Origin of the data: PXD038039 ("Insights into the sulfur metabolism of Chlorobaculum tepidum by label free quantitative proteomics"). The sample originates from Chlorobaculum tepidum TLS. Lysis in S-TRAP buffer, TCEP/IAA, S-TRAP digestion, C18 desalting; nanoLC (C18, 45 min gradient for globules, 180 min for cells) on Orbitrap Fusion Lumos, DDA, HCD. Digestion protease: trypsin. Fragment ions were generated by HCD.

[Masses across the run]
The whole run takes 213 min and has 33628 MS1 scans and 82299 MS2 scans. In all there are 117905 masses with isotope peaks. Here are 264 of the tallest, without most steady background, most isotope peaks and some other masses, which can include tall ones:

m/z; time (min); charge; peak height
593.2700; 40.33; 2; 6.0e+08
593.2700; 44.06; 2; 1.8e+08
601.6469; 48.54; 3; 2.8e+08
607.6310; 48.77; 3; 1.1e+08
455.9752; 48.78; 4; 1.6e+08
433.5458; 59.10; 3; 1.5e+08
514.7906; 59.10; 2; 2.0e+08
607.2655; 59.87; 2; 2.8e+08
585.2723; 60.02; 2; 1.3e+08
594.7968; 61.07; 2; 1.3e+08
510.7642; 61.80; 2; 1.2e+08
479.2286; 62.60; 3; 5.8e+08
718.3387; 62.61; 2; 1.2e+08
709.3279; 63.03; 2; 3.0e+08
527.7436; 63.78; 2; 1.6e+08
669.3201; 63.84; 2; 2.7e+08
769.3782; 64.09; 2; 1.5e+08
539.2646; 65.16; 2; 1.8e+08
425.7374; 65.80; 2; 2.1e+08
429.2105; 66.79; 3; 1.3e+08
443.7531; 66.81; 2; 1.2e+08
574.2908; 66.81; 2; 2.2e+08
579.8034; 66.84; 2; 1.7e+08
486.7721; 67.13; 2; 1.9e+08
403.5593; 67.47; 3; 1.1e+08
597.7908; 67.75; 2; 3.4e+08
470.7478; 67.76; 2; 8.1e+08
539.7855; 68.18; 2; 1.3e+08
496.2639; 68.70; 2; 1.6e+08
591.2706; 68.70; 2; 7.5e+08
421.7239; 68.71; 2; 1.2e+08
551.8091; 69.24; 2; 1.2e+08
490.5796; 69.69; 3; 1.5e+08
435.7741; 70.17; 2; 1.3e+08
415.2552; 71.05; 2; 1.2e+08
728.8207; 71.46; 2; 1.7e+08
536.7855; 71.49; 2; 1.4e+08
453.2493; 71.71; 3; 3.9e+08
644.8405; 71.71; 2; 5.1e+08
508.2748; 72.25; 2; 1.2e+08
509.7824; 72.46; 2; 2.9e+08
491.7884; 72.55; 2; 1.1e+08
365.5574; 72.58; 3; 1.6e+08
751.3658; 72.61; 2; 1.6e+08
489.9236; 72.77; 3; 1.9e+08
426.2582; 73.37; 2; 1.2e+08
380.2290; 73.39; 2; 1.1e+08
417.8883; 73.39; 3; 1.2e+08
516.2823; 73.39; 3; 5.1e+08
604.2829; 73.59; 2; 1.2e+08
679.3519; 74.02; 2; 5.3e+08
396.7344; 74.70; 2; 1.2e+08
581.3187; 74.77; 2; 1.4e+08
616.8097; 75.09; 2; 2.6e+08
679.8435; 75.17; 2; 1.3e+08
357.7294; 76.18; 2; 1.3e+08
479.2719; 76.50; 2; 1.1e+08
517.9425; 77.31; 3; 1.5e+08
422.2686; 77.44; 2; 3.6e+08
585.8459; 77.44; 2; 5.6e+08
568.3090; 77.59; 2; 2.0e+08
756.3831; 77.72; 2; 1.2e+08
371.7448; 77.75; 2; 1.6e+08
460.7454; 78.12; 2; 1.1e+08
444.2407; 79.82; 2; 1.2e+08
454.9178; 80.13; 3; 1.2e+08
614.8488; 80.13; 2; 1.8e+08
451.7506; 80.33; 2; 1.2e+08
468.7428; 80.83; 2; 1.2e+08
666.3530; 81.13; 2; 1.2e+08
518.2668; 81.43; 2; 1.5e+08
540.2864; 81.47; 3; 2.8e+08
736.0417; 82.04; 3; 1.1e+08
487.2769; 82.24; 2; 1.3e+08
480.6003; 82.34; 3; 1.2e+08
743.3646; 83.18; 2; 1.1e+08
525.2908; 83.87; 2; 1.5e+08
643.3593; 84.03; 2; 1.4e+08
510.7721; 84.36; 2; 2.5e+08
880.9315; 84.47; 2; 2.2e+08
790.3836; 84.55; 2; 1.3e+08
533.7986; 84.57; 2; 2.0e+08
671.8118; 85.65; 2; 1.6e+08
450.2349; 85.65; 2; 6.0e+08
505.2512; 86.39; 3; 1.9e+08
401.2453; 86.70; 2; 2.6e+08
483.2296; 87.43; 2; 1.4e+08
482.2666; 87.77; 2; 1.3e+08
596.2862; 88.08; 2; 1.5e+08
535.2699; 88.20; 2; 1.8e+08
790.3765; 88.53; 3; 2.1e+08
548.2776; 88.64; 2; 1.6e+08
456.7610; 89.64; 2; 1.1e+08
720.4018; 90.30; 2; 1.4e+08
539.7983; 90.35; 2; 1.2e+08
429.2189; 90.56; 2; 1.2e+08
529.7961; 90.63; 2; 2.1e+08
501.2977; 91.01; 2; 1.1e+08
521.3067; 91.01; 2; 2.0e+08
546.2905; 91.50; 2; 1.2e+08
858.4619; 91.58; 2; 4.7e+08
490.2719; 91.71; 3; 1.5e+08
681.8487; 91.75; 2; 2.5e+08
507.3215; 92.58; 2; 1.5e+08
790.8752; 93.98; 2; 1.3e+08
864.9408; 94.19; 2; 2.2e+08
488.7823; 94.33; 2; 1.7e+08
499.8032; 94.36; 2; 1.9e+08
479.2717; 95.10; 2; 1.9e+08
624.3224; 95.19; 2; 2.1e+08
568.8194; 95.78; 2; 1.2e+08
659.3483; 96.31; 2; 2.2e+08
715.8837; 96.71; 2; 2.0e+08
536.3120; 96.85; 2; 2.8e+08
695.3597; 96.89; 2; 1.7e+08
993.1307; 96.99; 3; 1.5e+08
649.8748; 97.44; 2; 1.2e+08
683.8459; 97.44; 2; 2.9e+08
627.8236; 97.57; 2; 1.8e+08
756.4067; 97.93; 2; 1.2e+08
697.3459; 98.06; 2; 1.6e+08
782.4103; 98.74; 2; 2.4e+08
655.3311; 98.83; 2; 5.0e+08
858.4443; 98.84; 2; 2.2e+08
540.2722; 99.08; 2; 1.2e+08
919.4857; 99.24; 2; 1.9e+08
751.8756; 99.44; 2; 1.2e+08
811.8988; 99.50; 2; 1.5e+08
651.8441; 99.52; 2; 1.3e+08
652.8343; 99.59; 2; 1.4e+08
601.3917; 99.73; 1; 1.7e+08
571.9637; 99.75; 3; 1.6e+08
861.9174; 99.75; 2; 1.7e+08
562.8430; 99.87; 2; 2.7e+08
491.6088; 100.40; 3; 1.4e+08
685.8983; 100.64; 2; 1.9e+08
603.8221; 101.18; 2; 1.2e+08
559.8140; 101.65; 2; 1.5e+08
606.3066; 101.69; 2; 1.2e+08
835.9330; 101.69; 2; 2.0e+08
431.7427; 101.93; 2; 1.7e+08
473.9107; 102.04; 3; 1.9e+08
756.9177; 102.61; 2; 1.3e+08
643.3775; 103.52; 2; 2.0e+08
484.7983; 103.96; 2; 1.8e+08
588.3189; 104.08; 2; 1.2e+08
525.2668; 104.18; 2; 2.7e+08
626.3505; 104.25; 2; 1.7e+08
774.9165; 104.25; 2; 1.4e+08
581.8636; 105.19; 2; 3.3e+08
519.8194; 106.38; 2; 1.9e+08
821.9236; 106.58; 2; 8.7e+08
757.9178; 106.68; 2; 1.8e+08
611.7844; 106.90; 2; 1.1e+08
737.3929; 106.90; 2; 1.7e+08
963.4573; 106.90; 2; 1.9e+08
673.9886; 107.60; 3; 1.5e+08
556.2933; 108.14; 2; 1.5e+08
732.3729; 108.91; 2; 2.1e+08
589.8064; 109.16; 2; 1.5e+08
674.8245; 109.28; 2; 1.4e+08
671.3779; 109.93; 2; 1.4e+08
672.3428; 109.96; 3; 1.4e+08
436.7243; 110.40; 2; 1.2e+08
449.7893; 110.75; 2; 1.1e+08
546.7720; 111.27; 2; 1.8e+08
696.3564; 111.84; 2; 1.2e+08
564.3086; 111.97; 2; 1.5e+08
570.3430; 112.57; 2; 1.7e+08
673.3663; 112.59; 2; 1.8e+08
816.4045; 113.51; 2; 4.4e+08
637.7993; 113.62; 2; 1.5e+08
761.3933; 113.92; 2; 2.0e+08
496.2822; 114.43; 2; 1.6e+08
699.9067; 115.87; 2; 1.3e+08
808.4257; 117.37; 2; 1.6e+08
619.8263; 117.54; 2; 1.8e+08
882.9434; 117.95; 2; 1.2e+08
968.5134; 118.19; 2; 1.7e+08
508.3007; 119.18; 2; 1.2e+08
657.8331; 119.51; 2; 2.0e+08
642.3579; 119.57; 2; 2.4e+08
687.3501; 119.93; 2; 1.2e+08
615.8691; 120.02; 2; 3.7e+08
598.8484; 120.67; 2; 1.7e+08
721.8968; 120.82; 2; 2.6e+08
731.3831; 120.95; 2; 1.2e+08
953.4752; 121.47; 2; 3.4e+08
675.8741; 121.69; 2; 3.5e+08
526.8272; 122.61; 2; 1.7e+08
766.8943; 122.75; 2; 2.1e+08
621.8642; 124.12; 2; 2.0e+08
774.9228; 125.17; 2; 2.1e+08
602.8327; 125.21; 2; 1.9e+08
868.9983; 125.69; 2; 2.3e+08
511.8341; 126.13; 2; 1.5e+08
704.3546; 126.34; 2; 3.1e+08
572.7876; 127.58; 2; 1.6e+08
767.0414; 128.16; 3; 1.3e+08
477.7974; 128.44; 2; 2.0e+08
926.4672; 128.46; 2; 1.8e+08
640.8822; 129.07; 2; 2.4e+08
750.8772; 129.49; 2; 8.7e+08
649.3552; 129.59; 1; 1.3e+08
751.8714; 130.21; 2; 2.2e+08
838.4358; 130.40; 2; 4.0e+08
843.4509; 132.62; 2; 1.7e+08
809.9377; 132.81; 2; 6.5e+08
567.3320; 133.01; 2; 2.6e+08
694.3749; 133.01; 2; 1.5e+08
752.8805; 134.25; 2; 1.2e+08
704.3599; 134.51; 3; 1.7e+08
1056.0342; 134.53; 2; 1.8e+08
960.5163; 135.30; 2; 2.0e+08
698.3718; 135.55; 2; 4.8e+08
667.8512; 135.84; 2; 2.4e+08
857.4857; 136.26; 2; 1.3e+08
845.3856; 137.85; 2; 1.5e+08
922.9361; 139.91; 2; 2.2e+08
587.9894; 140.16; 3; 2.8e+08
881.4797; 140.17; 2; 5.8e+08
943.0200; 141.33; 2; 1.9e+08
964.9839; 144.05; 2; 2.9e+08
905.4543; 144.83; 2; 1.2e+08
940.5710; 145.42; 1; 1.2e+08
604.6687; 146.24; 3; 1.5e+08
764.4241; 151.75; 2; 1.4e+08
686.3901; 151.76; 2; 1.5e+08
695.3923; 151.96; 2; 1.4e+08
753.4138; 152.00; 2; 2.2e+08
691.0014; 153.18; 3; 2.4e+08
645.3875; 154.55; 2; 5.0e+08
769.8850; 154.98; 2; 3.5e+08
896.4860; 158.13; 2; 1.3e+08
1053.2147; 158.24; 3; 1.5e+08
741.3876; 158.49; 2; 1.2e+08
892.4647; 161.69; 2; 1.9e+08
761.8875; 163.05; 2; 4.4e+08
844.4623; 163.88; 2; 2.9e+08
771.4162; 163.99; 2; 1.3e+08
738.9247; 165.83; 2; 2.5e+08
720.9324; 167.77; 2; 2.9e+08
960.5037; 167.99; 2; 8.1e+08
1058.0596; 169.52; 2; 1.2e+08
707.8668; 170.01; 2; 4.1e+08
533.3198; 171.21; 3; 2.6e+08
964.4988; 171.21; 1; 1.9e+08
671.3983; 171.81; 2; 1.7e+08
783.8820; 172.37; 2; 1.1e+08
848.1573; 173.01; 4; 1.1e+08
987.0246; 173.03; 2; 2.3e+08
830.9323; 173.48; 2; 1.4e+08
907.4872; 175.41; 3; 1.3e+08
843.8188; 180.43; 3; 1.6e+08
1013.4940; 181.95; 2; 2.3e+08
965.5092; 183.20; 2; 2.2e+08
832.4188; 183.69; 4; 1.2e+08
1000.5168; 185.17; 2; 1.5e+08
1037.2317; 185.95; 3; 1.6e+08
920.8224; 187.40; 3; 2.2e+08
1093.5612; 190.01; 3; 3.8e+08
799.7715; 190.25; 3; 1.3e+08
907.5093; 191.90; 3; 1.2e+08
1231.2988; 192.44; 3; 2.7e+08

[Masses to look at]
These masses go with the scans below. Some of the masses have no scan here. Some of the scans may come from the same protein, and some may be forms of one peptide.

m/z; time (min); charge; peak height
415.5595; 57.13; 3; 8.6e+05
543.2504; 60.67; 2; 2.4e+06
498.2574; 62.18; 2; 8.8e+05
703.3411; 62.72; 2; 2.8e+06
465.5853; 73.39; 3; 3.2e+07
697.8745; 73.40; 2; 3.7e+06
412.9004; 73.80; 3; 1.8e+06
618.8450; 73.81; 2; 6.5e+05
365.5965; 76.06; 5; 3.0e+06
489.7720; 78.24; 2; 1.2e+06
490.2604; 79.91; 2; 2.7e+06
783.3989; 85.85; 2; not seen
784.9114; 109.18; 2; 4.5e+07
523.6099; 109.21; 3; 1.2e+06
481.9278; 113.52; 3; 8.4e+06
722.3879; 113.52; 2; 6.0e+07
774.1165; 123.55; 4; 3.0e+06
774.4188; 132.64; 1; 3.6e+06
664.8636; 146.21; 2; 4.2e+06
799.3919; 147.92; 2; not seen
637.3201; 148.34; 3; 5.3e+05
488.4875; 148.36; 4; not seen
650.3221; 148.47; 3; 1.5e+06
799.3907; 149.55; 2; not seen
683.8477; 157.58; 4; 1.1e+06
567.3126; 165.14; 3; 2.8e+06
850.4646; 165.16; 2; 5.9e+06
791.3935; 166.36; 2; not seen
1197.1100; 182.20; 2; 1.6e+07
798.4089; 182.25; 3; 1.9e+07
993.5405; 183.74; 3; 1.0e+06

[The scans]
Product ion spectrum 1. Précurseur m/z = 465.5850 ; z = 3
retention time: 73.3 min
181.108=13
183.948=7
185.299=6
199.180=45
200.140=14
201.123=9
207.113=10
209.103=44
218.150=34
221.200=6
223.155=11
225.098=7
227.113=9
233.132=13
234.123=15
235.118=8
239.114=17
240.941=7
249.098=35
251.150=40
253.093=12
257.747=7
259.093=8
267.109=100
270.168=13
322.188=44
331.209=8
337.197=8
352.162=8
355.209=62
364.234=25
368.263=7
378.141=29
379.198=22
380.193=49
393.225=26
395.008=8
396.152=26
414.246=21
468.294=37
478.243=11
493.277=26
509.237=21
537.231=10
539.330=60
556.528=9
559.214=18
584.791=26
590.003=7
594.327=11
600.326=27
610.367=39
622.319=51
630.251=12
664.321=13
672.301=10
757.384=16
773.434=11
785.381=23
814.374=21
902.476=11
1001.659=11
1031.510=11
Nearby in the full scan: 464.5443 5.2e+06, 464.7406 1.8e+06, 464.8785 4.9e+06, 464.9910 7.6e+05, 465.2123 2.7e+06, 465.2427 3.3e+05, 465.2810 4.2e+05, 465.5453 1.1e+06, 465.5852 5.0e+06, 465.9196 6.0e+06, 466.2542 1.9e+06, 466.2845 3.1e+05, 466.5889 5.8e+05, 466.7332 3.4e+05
Ion assignments: y2 (218.150), y3 (355.209), y4 (468.294), y5 (539.330), y5++ (270.168), y6 (610.367), y7 (773.434), y8 (902.476), y9 (1031.510), y10++ (584.791), b3 (364.234), b4 (493.277), b5 (622.319), b6 (785.381), y2-H2O (200.140), y2-NH3 (201.123), y3-H2O (337.197), a2 (199.180), a5 (594.327), a6 (757.384), int(ALH) (322.188), int(HEE-H2O) (378.141), int(IHE) (380.193), int(AALH) (393.225), int(HEE) (396.152), int(IHEE) (509.237), int(HEEY) (559.214)
Possible sequences:
1) LIHEEYAALHAK	0.99

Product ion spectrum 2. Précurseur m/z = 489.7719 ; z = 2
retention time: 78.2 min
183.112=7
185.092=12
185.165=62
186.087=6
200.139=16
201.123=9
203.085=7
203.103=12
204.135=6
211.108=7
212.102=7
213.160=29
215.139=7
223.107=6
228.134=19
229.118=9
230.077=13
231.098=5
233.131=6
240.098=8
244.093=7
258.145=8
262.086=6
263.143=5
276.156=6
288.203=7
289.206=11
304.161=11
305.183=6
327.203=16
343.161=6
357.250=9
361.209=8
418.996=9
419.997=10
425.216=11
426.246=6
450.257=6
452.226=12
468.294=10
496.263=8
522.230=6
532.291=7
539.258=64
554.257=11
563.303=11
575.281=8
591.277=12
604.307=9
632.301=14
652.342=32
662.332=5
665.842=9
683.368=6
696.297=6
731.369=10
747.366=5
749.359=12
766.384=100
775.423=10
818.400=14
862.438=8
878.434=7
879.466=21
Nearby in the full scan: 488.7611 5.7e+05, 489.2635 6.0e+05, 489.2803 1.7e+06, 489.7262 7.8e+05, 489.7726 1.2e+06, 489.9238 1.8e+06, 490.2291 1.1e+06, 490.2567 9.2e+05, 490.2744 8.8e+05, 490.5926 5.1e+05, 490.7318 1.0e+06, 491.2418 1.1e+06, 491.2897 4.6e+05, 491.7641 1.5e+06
Ion assignments: y3 (452.226), y4 (539.258), y5 (652.342), y6 (766.384), y7 (879.466), b2 (213.160), b3 (327.203), y4-NH3 (522.230), y6-NH3 (749.359), y7-NH3 (862.438), a2 (185.165), int(IS-H2O) (183.112), int(LN-CO) (200.139), int(IS) (201.123), int(LN) (228.134)
Possible sequences:
1) VLNISYNR	0.99

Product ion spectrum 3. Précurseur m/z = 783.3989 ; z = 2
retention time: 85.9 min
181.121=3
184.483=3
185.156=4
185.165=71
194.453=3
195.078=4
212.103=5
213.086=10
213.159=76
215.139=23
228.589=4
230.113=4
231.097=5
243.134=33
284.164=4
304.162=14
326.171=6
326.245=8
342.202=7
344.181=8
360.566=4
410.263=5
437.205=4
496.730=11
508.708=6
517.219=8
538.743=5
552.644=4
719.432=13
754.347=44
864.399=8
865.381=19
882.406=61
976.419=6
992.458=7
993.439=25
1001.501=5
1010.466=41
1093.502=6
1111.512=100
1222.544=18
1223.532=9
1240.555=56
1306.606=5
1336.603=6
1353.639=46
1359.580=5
Ion assignments: y11 (1353.639), b2 (213.159), b11 (1306.606), y11-NH3 (1336.603), a2 (185.165)
Possible sequences:
1) VLMMAWMNLESLK	0.60

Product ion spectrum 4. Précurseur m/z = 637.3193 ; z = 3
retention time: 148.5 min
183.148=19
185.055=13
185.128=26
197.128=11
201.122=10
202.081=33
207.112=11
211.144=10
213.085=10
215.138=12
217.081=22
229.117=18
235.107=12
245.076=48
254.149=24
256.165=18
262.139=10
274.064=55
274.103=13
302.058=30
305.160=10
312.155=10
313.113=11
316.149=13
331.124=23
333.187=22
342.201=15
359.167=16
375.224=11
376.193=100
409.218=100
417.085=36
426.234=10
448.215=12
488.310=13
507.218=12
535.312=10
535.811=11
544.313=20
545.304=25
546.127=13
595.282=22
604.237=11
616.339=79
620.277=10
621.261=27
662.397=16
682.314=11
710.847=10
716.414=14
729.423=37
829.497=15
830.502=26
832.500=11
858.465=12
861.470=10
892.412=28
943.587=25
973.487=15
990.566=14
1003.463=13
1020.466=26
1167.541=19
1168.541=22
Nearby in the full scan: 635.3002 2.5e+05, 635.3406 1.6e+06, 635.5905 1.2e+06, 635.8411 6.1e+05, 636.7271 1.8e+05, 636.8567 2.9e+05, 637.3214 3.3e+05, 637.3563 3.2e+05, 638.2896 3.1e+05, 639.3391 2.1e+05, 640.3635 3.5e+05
Ion assignments: y3 (333.187), y4 (448.215), y5 (595.282), y6 (682.314), y8 (892.412), y9 (1020.466), y10 (1167.541), y13++ (710.847), b2 (185.128), b3 (256.165), y10 iso1 (1168.541)
Possible sequences:
1) LAAAYPGVFQN[Ammonia-loss]LSFDSAR	0.35

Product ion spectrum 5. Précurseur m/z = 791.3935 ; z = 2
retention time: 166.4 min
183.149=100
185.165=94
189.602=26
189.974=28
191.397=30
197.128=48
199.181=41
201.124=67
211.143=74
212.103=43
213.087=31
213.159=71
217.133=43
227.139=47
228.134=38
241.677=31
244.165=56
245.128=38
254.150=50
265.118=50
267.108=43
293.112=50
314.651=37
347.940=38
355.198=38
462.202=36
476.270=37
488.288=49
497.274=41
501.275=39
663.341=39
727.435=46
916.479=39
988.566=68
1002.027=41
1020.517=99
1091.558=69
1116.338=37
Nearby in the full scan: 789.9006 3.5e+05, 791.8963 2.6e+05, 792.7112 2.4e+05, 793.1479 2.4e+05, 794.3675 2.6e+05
Ion assignments: y4 (476.270), y8 (1020.517), y9 (1091.558), b2 (213.159), a2 (185.165)
Possible sequences:
1) VLMM[Oxidation]AWMNLESLK	0.80
2) VLM[Oxidation]MAWMNLESLK	0.10

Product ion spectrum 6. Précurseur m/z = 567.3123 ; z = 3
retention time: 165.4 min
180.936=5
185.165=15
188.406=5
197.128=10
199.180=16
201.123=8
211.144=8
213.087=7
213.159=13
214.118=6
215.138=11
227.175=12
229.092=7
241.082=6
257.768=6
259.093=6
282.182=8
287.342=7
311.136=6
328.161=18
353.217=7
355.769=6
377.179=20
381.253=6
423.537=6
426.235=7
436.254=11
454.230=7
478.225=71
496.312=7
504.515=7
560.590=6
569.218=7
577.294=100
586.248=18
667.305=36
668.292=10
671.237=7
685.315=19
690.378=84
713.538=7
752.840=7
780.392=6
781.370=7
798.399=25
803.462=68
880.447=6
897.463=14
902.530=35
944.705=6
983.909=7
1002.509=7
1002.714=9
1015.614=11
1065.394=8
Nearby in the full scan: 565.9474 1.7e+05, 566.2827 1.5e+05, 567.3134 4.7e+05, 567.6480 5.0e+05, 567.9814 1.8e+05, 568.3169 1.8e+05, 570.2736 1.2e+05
Ion assignments: y3 (377.179), y4 (478.225), y5 (577.294), y6 (690.378), y7 (803.462), y8 (902.530), y9 (1015.614), b2 (259.093), b5 (586.248), b6 (685.315), b7 (798.399), b8 (897.463), b2-H2O (241.082), b5-NH3 (569.218), b6-H2O (667.305), b6-NH3 (668.292), b7-H2O (780.392), b7-NH3 (781.370), b8-NH3 (880.447), int(VL-CO) (185.165), int(IL-CO) (199.180), int(VT) (201.123), int(VL) (213.159), int(VN) (214.118), int(IL) (227.175), int(NN) (229.092), int(VNN) (328.161)
Possible sequences:
1) EEVNNVLVILVTSDR	0.99

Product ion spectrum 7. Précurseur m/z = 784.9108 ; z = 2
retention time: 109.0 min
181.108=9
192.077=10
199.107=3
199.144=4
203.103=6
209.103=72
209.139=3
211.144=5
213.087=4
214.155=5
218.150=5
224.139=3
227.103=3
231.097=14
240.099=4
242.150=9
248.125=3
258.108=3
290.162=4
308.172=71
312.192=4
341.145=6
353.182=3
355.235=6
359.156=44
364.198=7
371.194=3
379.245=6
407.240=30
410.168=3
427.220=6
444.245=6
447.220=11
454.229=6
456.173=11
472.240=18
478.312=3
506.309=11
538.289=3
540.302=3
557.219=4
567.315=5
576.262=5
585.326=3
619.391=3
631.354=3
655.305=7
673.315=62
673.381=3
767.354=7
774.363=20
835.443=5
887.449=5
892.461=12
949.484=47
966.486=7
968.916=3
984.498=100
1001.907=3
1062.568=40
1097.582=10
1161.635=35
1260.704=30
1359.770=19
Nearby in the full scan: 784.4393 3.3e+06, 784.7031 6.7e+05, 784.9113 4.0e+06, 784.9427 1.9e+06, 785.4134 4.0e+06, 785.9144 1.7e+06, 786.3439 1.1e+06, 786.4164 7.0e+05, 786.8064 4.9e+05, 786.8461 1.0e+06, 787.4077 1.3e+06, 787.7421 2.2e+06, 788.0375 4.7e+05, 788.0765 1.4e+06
Ion assignments: y2 (218.150), y5 (447.220), y6 (576.262), y7 (673.315), y8 (774.363), y9 (887.449), y10 (984.498), y11 (1097.582), b2 (231.097), b3 (359.156), b4 (472.240), b5 (585.326), y7-H2O (655.305), y10-H2O (966.486), b2-H2O (213.087), b3-H2O (341.145), b4-H2O (454.229), b5-H2O (567.315), a2 (203.103), a4 (444.245), int(TP) (199.107), int(LP) (211.144), int(QL-CO) (214.155), int(PE) (227.103), int(EQ-H2O) (240.099), int(QL) (242.150), int(EQ) (258.108), int(PIT) (312.192), int(EQL-H2O) (353.182), int(QLL) (355.235), int(EQL) (371.194), int(PEGGD) (456.173), int(PITPE) (538.289)
Possible sequences:
1) TEQLLPITPEGGDAK	0.99
Likely interfering peptide: AHVVVIGGGFGGATVAR [z=2] - b2 (209.103), b3 (308.172), b4 (407.240), b5 (506.309), b6 (619.391), y7 (631.354), y9 (835.443), y10 (892.461), y11 (949.484), y12 (1062.568), y13 (1161.635), y14 (1260.704), y15 (1359.770)

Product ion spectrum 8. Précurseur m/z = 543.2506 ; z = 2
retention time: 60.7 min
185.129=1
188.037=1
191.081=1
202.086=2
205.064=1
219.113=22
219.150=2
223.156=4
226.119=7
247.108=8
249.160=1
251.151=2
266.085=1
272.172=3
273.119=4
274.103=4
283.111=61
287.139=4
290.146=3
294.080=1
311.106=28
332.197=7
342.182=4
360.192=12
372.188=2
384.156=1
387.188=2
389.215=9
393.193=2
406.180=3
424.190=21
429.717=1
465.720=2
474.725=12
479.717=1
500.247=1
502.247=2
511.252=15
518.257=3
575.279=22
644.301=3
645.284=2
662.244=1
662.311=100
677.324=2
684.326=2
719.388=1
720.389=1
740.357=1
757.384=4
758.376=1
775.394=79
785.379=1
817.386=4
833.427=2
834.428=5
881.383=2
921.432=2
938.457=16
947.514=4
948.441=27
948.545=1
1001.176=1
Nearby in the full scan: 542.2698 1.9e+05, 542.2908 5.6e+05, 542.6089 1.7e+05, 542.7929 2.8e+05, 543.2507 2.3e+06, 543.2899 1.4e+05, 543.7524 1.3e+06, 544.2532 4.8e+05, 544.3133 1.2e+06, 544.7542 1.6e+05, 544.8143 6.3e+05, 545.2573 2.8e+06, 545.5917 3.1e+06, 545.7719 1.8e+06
Ion assignments: y2 (290.146), y3 (389.215), y4 (518.257), y5 (575.279), y6 (662.311), y7 (775.394), y8 (938.457), b2 (311.106), b3 (424.190), y2-NH3 (273.119), y3-NH3 (372.188), y4-H2O (500.247), y6-H2O (644.301), y6-NH3 (645.284), y7-H2O (757.384), y7-NH3 (758.376), y8-NH3 (921.432), b2-CH4SO (247.108), b3-CH4SO (360.192), b3-H2O (406.180), a2 (283.111), prec-CH4SO++ (511.252), int(SGE) (274.103), int(LSGE) (387.188)
Possible sequences:
1) M[Oxidation]YLSGEVDR	0.99

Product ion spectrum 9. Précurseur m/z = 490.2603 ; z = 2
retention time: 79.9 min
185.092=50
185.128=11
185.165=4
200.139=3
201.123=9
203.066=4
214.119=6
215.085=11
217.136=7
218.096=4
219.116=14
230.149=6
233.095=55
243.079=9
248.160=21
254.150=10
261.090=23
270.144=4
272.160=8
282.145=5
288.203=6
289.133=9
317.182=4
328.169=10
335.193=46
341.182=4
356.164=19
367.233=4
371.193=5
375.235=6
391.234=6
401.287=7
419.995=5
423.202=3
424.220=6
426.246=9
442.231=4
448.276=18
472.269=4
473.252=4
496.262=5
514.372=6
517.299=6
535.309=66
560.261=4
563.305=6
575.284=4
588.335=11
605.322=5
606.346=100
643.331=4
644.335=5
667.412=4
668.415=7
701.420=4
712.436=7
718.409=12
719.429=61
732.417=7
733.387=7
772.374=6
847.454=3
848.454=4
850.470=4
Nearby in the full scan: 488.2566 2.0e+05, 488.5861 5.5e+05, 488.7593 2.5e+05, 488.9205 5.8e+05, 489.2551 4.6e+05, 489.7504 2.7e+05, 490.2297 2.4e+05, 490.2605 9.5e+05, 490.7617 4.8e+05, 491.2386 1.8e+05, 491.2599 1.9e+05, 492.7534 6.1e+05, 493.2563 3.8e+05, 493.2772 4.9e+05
Ion assignments: y2 (248.160), y3 (335.193), y4 (448.276), y5 (535.309), y6 (606.346), y7 (719.429), y8 (850.470), b2 (261.090), y2-H2O (230.149), y3-H2O (317.182), y5-H2O (517.299), y6-H2O (588.335), y7-H2O (701.420), b2-H2O (243.079), b3-H2O (356.164), a2 (233.095), int(LA) (185.128), int(SL) (201.123), int(LAS-H2O) (254.150), int(LAS) (272.160)
Possible sequences:
1) EMLASLSTK	0.99

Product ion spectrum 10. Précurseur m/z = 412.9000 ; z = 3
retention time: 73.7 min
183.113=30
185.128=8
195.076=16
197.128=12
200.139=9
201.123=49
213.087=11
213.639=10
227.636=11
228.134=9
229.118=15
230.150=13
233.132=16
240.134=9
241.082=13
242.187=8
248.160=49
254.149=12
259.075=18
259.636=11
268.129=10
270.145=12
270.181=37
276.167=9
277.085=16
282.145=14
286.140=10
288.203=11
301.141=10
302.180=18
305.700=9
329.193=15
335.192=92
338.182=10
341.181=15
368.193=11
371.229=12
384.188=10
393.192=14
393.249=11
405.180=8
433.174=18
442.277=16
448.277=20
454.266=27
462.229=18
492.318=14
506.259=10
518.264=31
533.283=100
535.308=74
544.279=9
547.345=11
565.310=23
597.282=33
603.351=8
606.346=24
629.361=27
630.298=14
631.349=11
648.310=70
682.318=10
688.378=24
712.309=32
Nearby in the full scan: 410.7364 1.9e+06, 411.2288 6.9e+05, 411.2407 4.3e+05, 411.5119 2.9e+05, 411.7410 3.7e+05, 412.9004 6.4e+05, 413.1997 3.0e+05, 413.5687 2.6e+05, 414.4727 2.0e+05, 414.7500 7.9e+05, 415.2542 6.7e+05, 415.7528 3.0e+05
Against scan 9, the neutral mass is about 257.17 Da heavier. The peaks in common include that scan's y2, y3, y4, y5 and y6. Shifted by that mass: that scan's b2 to 518.264 (b4 here).
Ion assignments: y2 (248.160), y3 (335.192), y4 (448.277), y5 (535.308), y6 (606.346), b2 (242.187), b3 (371.229), b4 (518.264), b4++ (259.636), b5 (631.349), y2-H2O (230.150), b4-CH4SO (454.266), a5 (603.351), int(KEM[Oxidation]) (405.180)
Possible sequences:
1) LKEM[Oxidation]LASLSTK	0.99

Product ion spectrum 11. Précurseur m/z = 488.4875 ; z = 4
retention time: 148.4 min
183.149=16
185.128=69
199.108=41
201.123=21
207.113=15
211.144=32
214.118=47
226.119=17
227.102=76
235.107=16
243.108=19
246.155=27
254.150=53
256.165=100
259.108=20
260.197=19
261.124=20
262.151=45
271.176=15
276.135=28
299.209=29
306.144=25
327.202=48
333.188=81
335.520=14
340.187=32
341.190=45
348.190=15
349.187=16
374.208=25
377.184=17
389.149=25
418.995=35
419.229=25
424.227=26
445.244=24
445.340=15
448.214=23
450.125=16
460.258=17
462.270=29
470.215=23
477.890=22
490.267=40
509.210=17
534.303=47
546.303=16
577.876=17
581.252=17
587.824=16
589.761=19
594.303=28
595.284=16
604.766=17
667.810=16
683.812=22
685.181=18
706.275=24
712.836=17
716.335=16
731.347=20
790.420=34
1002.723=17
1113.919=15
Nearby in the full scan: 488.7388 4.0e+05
Ion assignments: no assignments
Possible sequences: unidentified

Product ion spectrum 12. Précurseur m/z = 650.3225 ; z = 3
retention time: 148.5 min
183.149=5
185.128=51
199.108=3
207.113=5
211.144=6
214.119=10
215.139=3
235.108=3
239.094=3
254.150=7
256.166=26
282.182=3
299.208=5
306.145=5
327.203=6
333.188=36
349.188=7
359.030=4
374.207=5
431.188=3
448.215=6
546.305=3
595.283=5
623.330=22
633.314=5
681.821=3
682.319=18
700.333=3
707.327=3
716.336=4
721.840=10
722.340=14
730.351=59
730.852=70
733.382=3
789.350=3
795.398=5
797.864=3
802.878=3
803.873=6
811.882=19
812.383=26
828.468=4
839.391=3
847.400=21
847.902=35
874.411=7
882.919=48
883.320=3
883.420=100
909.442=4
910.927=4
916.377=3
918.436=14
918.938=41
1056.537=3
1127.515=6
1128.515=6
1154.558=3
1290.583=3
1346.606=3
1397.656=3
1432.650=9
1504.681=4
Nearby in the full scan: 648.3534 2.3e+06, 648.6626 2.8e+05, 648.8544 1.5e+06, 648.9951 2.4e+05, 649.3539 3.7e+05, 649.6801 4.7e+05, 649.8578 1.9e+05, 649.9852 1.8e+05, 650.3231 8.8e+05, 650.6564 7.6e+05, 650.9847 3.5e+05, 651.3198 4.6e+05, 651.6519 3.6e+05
Ion assignments: no assignments
Possible sequences: none found

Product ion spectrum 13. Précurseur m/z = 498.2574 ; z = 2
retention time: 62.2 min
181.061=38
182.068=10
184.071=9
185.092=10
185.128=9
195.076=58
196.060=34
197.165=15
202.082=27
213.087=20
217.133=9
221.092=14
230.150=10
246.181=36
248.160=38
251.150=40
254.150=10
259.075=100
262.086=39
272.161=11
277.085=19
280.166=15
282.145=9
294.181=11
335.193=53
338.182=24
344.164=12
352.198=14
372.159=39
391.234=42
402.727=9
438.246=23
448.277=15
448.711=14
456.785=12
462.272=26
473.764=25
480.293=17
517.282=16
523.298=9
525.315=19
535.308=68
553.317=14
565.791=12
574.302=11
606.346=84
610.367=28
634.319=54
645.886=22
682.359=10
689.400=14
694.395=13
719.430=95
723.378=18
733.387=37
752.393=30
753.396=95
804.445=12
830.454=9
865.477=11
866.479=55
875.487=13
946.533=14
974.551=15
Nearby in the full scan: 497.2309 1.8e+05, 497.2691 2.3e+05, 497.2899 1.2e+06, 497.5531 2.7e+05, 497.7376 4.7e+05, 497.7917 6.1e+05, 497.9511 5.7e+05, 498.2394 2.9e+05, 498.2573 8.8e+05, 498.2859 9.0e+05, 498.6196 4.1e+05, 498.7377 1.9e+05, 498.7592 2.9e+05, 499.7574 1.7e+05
Compared with scan 9, the neutral mass is about 15.99 Da heavier. Shared peaks include that scan's y2, y3, y4, y5, y6 and y7. Moved by the same mass: scan 9's b2 to 277.085.
Ion assignments: y2 (248.160), y3 (335.193), y4 (448.277), y5 (535.308), y6 (606.346), y7 (719.430), b2 (277.085), y2-H2O (230.150), b2-CH4SO (213.087), b2-H2O (259.075), b3-H2O (372.159), int(LAS-H2O) (254.150), int(LAS) (272.161)
Possible sequences:
1) EM[Oxidation]LASLSTK	0.99

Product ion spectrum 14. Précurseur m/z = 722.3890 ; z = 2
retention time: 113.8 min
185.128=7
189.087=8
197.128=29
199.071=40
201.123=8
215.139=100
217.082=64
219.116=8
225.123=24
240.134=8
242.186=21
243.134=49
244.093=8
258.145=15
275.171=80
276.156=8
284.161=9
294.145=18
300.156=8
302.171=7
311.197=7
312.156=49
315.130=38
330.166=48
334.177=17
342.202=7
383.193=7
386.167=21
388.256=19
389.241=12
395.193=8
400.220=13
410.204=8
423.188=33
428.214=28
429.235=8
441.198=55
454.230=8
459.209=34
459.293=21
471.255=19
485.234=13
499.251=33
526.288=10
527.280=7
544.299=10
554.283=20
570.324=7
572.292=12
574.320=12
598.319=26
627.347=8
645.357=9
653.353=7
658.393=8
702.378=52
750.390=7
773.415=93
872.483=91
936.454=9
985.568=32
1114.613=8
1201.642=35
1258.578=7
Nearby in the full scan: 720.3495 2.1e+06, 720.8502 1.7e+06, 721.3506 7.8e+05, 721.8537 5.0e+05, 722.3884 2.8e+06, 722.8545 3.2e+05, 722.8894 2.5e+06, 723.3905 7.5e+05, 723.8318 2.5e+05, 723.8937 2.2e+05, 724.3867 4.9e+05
Ion assignments: y2 (275.171), y3 (388.256), y4 (459.293), y5 (574.320), y6 (645.357), y7 (702.378), y8 (773.415), y9 (872.483), y10 (985.568), y11 (1114.613), y12 (1201.642), b2 (243.134), b3 (330.166), b4 (459.209), b5 (572.292), y2-NH3 (258.145), y6-H2O (627.347), b2-H2O (225.123), b3-H2O (312.156), b4-H2O (441.198), b5-H2O (554.283), b6-H2O (653.353), a2 (215.139), a3 (302.171), a5 (544.299), int(AL) (185.128), int(SE-CO) (189.087), int(SE-H2O) (199.071), int(LS) (201.123), int(SE) (217.082), int(LK) (242.186), int(GAD) (244.093), int(DAL) (300.156), int(AGAD) (315.130), int(EIV) (342.202), int(SEIV) (429.235)
Possible sequences:
1) ELSEIVAGADALKQ	0.99

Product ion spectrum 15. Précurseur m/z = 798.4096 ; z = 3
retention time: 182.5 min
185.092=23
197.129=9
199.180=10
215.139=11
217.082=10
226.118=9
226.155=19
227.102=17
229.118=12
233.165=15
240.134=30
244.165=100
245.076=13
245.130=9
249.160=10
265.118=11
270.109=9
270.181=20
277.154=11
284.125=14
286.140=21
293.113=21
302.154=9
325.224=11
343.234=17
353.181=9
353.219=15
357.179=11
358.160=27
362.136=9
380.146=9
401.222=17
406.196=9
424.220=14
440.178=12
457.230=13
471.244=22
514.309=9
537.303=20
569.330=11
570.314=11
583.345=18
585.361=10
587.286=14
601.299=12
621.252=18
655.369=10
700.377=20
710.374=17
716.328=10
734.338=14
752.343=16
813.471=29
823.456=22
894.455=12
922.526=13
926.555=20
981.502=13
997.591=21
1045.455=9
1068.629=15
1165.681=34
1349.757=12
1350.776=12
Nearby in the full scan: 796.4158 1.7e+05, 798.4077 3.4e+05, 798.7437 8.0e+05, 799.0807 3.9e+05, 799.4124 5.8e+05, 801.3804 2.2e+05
Ion assignments: y2 (244.165), y3 (343.234), y5 (585.361), y7 (813.471), y8 (926.555), y9 (997.591), y10 (1068.629), y11 (1165.681), y11++ (583.345), y13 (1349.757), b7 (752.343), y2-H2O (226.155), y3-H2O (325.224), b6-H2O (621.252), b7-H2O (734.338), int(PAA) (240.134), int(PSPA) (353.181), int(PAAI) (353.219), int(IDE) (358.160), int(SEY-H2O) (362.136), int(SEY) (380.146), int(EYL) (406.196), int(PSPAA) (424.220), int(DELV) (457.230), int(IIDE) (471.244), int(PSPAAI) (537.303)
Possible sequences:
1) TASSEYLYEPSPAAIIDELVPK	0.99

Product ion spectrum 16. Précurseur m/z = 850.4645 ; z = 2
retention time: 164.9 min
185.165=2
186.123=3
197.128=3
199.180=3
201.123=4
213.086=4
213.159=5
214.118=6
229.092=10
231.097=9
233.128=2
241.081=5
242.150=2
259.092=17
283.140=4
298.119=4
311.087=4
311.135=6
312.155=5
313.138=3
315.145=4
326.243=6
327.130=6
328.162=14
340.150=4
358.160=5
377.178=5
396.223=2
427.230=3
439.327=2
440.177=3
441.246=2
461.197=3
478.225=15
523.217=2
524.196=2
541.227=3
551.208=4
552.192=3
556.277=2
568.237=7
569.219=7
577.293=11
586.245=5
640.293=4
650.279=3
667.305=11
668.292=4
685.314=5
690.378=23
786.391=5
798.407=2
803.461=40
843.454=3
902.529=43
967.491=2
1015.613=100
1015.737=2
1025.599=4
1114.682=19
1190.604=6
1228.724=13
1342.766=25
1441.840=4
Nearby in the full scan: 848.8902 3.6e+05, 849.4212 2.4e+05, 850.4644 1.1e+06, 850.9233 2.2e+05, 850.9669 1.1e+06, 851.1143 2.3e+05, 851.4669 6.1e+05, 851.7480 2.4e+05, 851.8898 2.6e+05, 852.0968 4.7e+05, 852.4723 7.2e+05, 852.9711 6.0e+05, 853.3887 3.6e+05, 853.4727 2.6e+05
Same neutral mass as scan 6, in a different charge state. The peaks in common include scan 6's b6, y3, y4, y5, y6, y7, y8 and y9.
Ion assignments: y3 (377.178), y4 (478.225), y5 (577.293), y6 (690.378), y7 (803.461), y8 (902.529), y9 (1015.613), y10 (1114.682), y11 (1228.724), y12 (1342.766), y13 (1441.840), b2 (259.092), b3 (358.160), b5 (586.245), b6 (685.314), y4-NH3 (461.197), b2-H2O (241.081), b3-H2O (340.150), b5-H2O (568.237), b5-NH3 (569.219), b6-H2O (667.305), b6-NH3 (668.292), a2 (231.097), int(VL-CO) (185.165), int(VN-CO) (186.123), int(VT) (201.123), int(VL) (213.159), int(VN) (214.118), int(NN) (229.092), int(LVI) (326.243), int(VNN) (328.162), int(VNNV) (427.230), int(LVIL) (439.327), int(NNVL) (441.246)
Possible sequences:
1) EEVNNVLVILVTSDR	0.99

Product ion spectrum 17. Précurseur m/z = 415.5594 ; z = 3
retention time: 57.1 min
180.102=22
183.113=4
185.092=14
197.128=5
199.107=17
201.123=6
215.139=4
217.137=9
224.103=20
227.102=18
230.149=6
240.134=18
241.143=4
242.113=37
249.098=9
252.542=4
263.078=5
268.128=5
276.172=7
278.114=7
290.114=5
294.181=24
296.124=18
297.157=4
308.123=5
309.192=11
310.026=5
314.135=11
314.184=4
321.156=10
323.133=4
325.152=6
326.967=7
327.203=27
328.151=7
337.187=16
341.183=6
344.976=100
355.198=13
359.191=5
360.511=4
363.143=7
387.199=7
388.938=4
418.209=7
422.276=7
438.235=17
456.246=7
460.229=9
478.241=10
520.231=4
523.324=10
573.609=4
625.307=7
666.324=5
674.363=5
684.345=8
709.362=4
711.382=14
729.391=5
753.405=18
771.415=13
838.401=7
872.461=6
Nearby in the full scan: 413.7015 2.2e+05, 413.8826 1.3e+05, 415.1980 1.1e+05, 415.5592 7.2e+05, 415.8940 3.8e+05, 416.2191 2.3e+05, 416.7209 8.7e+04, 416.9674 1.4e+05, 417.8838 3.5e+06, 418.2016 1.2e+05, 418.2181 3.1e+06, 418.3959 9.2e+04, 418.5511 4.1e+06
Ion assignments: no assignments
Possible sequences: unassigned

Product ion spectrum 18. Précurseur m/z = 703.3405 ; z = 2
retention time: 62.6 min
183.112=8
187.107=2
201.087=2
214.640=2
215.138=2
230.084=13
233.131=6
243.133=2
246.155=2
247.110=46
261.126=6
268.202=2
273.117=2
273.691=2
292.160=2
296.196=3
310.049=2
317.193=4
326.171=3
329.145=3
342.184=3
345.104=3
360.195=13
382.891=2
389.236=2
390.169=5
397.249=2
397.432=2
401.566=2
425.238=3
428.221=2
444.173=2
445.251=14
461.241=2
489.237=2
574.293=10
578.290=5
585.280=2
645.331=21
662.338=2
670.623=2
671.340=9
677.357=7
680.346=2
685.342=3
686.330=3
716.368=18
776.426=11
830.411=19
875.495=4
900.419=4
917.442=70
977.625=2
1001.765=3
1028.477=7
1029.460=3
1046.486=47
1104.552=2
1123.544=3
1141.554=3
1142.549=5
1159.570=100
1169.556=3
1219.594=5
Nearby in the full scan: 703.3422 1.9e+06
Ion assignments: y2 (246.155), y3 (317.193), y4 (445.251), y5 (574.293), y6 (645.331), y7 (716.368), y8 (830.411), y9 (917.442), y10 (1046.486), y11 (1159.570), b2 (247.110), b3 (360.195), b4 (489.237), y4-NH3 (428.221), y9-NH3 (900.419), y10-H2O (1028.477), y10-NH3 (1029.460), y11-H2O (1141.554), y11-NH3 (1142.549), b2-CH4SO (183.112), b3-CH4SO (296.196), b3-H2O (342.184), b4-CH4SO (425.238), a4 (461.241), prec-CH4SO++ (671.340), int(AE) (201.087), int(LE-CO) (215.138), int(M[Oxidation]L-CO) (233.131), int(LE) (243.133), int(M[Oxidation]L) (261.126), int(SNA) (273.117), int(AEQ) (329.145), int(M[Oxidation]LE) (390.169)
Possible sequences:
1) VM[Oxidation]LESNAAEQAAR	0.99
Likely interfering peptide: SVDNDVVVSTTNR [z=2] - b2 (187.107), y5 (578.290), y6 (677.357), y7 (776.426), y8 (875.495), y11 (1219.594)

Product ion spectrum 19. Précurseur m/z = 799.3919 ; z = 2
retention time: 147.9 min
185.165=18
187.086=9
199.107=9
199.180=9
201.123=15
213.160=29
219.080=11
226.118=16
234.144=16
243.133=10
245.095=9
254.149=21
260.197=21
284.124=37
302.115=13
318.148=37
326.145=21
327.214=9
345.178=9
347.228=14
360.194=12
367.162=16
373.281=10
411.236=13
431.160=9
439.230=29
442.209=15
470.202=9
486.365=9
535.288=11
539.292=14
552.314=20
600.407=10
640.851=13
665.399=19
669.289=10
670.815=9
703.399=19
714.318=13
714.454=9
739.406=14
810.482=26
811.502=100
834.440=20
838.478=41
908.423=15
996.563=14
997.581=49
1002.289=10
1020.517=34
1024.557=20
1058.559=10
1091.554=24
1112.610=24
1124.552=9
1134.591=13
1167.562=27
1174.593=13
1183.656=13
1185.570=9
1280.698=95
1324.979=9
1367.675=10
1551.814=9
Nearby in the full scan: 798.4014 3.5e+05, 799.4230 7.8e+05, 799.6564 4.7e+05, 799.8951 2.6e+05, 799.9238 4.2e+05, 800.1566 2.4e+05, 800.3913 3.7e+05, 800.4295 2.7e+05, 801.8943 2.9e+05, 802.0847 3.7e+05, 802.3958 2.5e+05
Ion assignments: y2 (260.197), y3 (347.228), y6 (703.399), y7 (834.440), y8 (1020.517), y9 (1091.554), b2 (213.160), b3 (360.194), y10-CH4SO (1174.593), a2 (185.165)
Possible sequences:
1) VLM[Oxidation]M[Oxidation]AWMNLESLK	0.99
Likely interfering peptide: VAM[Oxidation]PADWPNNLLIK [z=2] - b3 (318.148), y3 (373.281), y4 (486.365), y5 (600.407), y6 (714.454), y7 (811.502), y8 (997.581), y9 (1112.610), y11 (1280.698)

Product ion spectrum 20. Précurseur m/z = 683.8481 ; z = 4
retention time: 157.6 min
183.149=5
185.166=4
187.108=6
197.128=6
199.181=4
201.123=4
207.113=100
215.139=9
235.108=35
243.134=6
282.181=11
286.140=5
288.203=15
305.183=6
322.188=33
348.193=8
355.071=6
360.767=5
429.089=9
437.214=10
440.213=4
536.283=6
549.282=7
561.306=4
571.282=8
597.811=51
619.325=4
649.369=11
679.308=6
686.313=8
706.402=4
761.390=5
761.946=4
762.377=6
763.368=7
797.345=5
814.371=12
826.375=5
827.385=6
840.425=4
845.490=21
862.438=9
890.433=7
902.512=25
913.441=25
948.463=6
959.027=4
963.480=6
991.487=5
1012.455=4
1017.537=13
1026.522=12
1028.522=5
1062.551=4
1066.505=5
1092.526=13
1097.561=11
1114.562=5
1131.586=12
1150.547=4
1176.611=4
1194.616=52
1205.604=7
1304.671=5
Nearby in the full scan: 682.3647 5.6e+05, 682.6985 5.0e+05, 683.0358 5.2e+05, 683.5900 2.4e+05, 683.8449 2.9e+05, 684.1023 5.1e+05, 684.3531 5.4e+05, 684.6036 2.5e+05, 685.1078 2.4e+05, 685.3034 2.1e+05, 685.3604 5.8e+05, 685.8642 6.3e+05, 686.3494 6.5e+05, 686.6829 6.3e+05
Ion assignments: y3 (305.183), y5 (571.282), y6 (686.313), y7 (814.371), y8 (913.441), y9 (1026.522), y10 (1097.561), y10++ (549.282), y11 (1194.616), y11++ (597.811), y19++ (1028.522), b2 (235.108), b3 (348.193), y2-NH3 (187.108), y7-NH3 (797.345), y11-H2O (1176.611), b22-H2O++ (1205.604), a2 (207.113), int(VP) (197.128), int(TV) (201.123), int(LE-CO) (215.139), int(LE) (243.134), int(PAI) (282.181), int(N[Deamidated]GL) (286.140)
Possible sequences:
1) SFLETVKFDSN[Deamidated]GLVPAIVQDHETGK	0.90

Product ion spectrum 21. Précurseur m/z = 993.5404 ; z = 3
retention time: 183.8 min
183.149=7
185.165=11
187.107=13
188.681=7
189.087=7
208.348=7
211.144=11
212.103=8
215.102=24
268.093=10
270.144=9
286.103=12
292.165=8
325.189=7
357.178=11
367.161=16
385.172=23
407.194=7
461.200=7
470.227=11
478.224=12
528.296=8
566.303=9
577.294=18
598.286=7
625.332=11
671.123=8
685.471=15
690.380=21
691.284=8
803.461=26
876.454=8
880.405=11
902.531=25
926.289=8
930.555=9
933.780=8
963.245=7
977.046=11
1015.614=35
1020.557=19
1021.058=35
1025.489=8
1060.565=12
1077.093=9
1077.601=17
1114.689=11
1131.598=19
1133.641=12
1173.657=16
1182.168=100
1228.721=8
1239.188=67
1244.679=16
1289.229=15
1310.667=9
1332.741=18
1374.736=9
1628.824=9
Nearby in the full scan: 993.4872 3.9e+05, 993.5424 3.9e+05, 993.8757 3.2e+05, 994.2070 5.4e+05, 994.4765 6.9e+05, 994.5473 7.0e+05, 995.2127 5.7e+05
Compared with scan 6, the neutral mass is about 1278.68 Da heavier. The peaks in common include scan 6's y4, y5, y6, y7, y8 and y9.
Ion assignments: y4 (478.224), y5 (577.294), y6 (690.380), y7 (803.461), y8 (902.531), y9 (1015.614), y10 (1114.689), y11 (1228.721), y17++ (977.046), y18++ (1020.557), y19++ (1077.093), y20++ (1133.641), y21++ (1182.168), y22++ (1239.188), b2 (215.102), y4-NH3 (461.200), y21-NH3++ (1173.657), b4-H2O (385.172), b6-H2O (598.286), a2 (187.107), int(PL-CO) (183.149), int(TS) (189.087), int(PL) (211.144), int(NP) (212.103), int(NPL) (325.189), y18++ iso1 (1021.058), y19++ iso1 (1077.601)
Possible sequences:
1) VDTSVNPLLSPREEVNNVLVILVTSDR	0.99

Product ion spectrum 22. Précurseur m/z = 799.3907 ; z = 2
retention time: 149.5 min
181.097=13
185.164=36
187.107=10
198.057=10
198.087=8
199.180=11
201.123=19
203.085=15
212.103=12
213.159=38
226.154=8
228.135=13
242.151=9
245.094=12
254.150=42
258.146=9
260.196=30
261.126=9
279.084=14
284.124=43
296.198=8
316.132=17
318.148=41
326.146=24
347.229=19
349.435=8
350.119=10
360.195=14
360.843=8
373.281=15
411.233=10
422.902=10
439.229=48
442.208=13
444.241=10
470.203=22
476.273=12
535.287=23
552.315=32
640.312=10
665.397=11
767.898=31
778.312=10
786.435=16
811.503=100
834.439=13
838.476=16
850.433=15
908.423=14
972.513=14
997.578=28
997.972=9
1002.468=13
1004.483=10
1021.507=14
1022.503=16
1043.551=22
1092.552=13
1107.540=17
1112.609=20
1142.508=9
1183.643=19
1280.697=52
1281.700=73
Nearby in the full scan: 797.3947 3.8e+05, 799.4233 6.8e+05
Same precursor as scan 19, but 2 min later. A modification may sit on another residue here, which would move the fragments between the two sites. The peaks in common include that scan's b2, b3, y2 and y3.
Ion assignments: y2 (260.196), y3 (347.229), y4 (476.273), y7 (850.433), y9 (1107.540), b2 (213.159), b3 (360.195), y7-CH4SO (786.435), y8-CH4SO (972.513), y9-CH4SO (1043.551), b3-CH4SO (296.198), a2 (185.164)
Possible sequences:
1) VLM[Oxidation]MAWM[Oxidation]NLESLK	0.75
2) VLMM[Oxidation]AWM[Oxidation]NLESLK	0.10
Likely interfering peptide: VAM[Oxidation]PADWPNNLLIK [z=2] - b3 (318.148), y3 (373.281), y7 (811.503), y8 (997.578), y9 (1112.609), y10 (1183.643), y11 (1280.697)

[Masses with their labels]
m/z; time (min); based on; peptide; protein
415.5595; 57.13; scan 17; unknown; -
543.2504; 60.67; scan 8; M[Oxidation]YLSGEVDR; atpG
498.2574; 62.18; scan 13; EM[Oxidation]LASLSTK; atpG
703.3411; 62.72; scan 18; VM[Oxidation]LESNAAEQAAR; atpG
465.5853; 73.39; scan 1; LIHEEYAALHAK; atpG
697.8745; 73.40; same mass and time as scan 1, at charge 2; LIHEEYAALHAK; atpG
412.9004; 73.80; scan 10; LKEM[Oxidation]LASLSTK; atpG
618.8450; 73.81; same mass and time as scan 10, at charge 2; LKEM[Oxidation]LASLSTK; atpG
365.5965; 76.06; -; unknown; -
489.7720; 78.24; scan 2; VLNISYNR; atpG
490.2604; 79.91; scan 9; EMLASLSTK; atpG
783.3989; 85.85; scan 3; VLMMAWMNLESLK (uncertain); hisI, if the peptide is right
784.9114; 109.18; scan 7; TEQLLPITPEGGDAK; atpG
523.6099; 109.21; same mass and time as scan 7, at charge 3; TEQLLPITPEGGDAK; atpG
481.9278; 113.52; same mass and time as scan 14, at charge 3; ELSEIVAGADALKQ; atpG
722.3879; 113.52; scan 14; ELSEIVAGADALKQ; atpG
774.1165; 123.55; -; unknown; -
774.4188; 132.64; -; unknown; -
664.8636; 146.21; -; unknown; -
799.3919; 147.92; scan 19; VLM[Oxidation]M[Oxidation]AWMNLESLK; hisI
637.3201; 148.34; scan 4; LAAAYPGVFQN[Ammonia-loss]LSFDSAR (only a guess); atpG, if the peptide is right
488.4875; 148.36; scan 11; unknown; -
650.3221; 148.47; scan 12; unknown; -
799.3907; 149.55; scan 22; VLM[Oxidation]MAWM[Oxidation]NLESLK (site uncertain); hisI
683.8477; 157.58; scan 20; SFLETVKFDSN[Deamidated]GLVPAIVQDHETGK; hisI
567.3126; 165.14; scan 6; EEVNNVLVILVTSDR; atpG
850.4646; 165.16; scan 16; EEVNNVLVILVTSDR; atpG
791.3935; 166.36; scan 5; VLMM[Oxidation]AWMNLESLK (site uncertain); hisI
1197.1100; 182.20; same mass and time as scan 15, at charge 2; TASSEYLYEPSPAAIIDELVPK; atpG
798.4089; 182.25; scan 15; TASSEYLYEPSPAAIIDELVPK; atpG
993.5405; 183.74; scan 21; VDTSVNPLLSPREEVNNVLVILVTSDR; atpG

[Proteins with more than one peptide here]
- Scans 1, 2, 6, 7, 8, 9, 10, 13, 14, 15, 16, 18 and 21: 11 peptides of ATP synthase gamma chain (atpG, Q8KAW9). These scans cover residues 49-86, 103-114, 163-171, 189-225, 234-246, 263-270 and 279-292 of its 292 residues. Scan 4 may belong here too.
- Scans 5, 19, 20 and 22: 2 peptides of Phosphoribosyl-AMP cyclohydrolase (hisI, Q8KF68). These scans cover residues 10-47 of its 137 residues. Scan 3 may belong here too.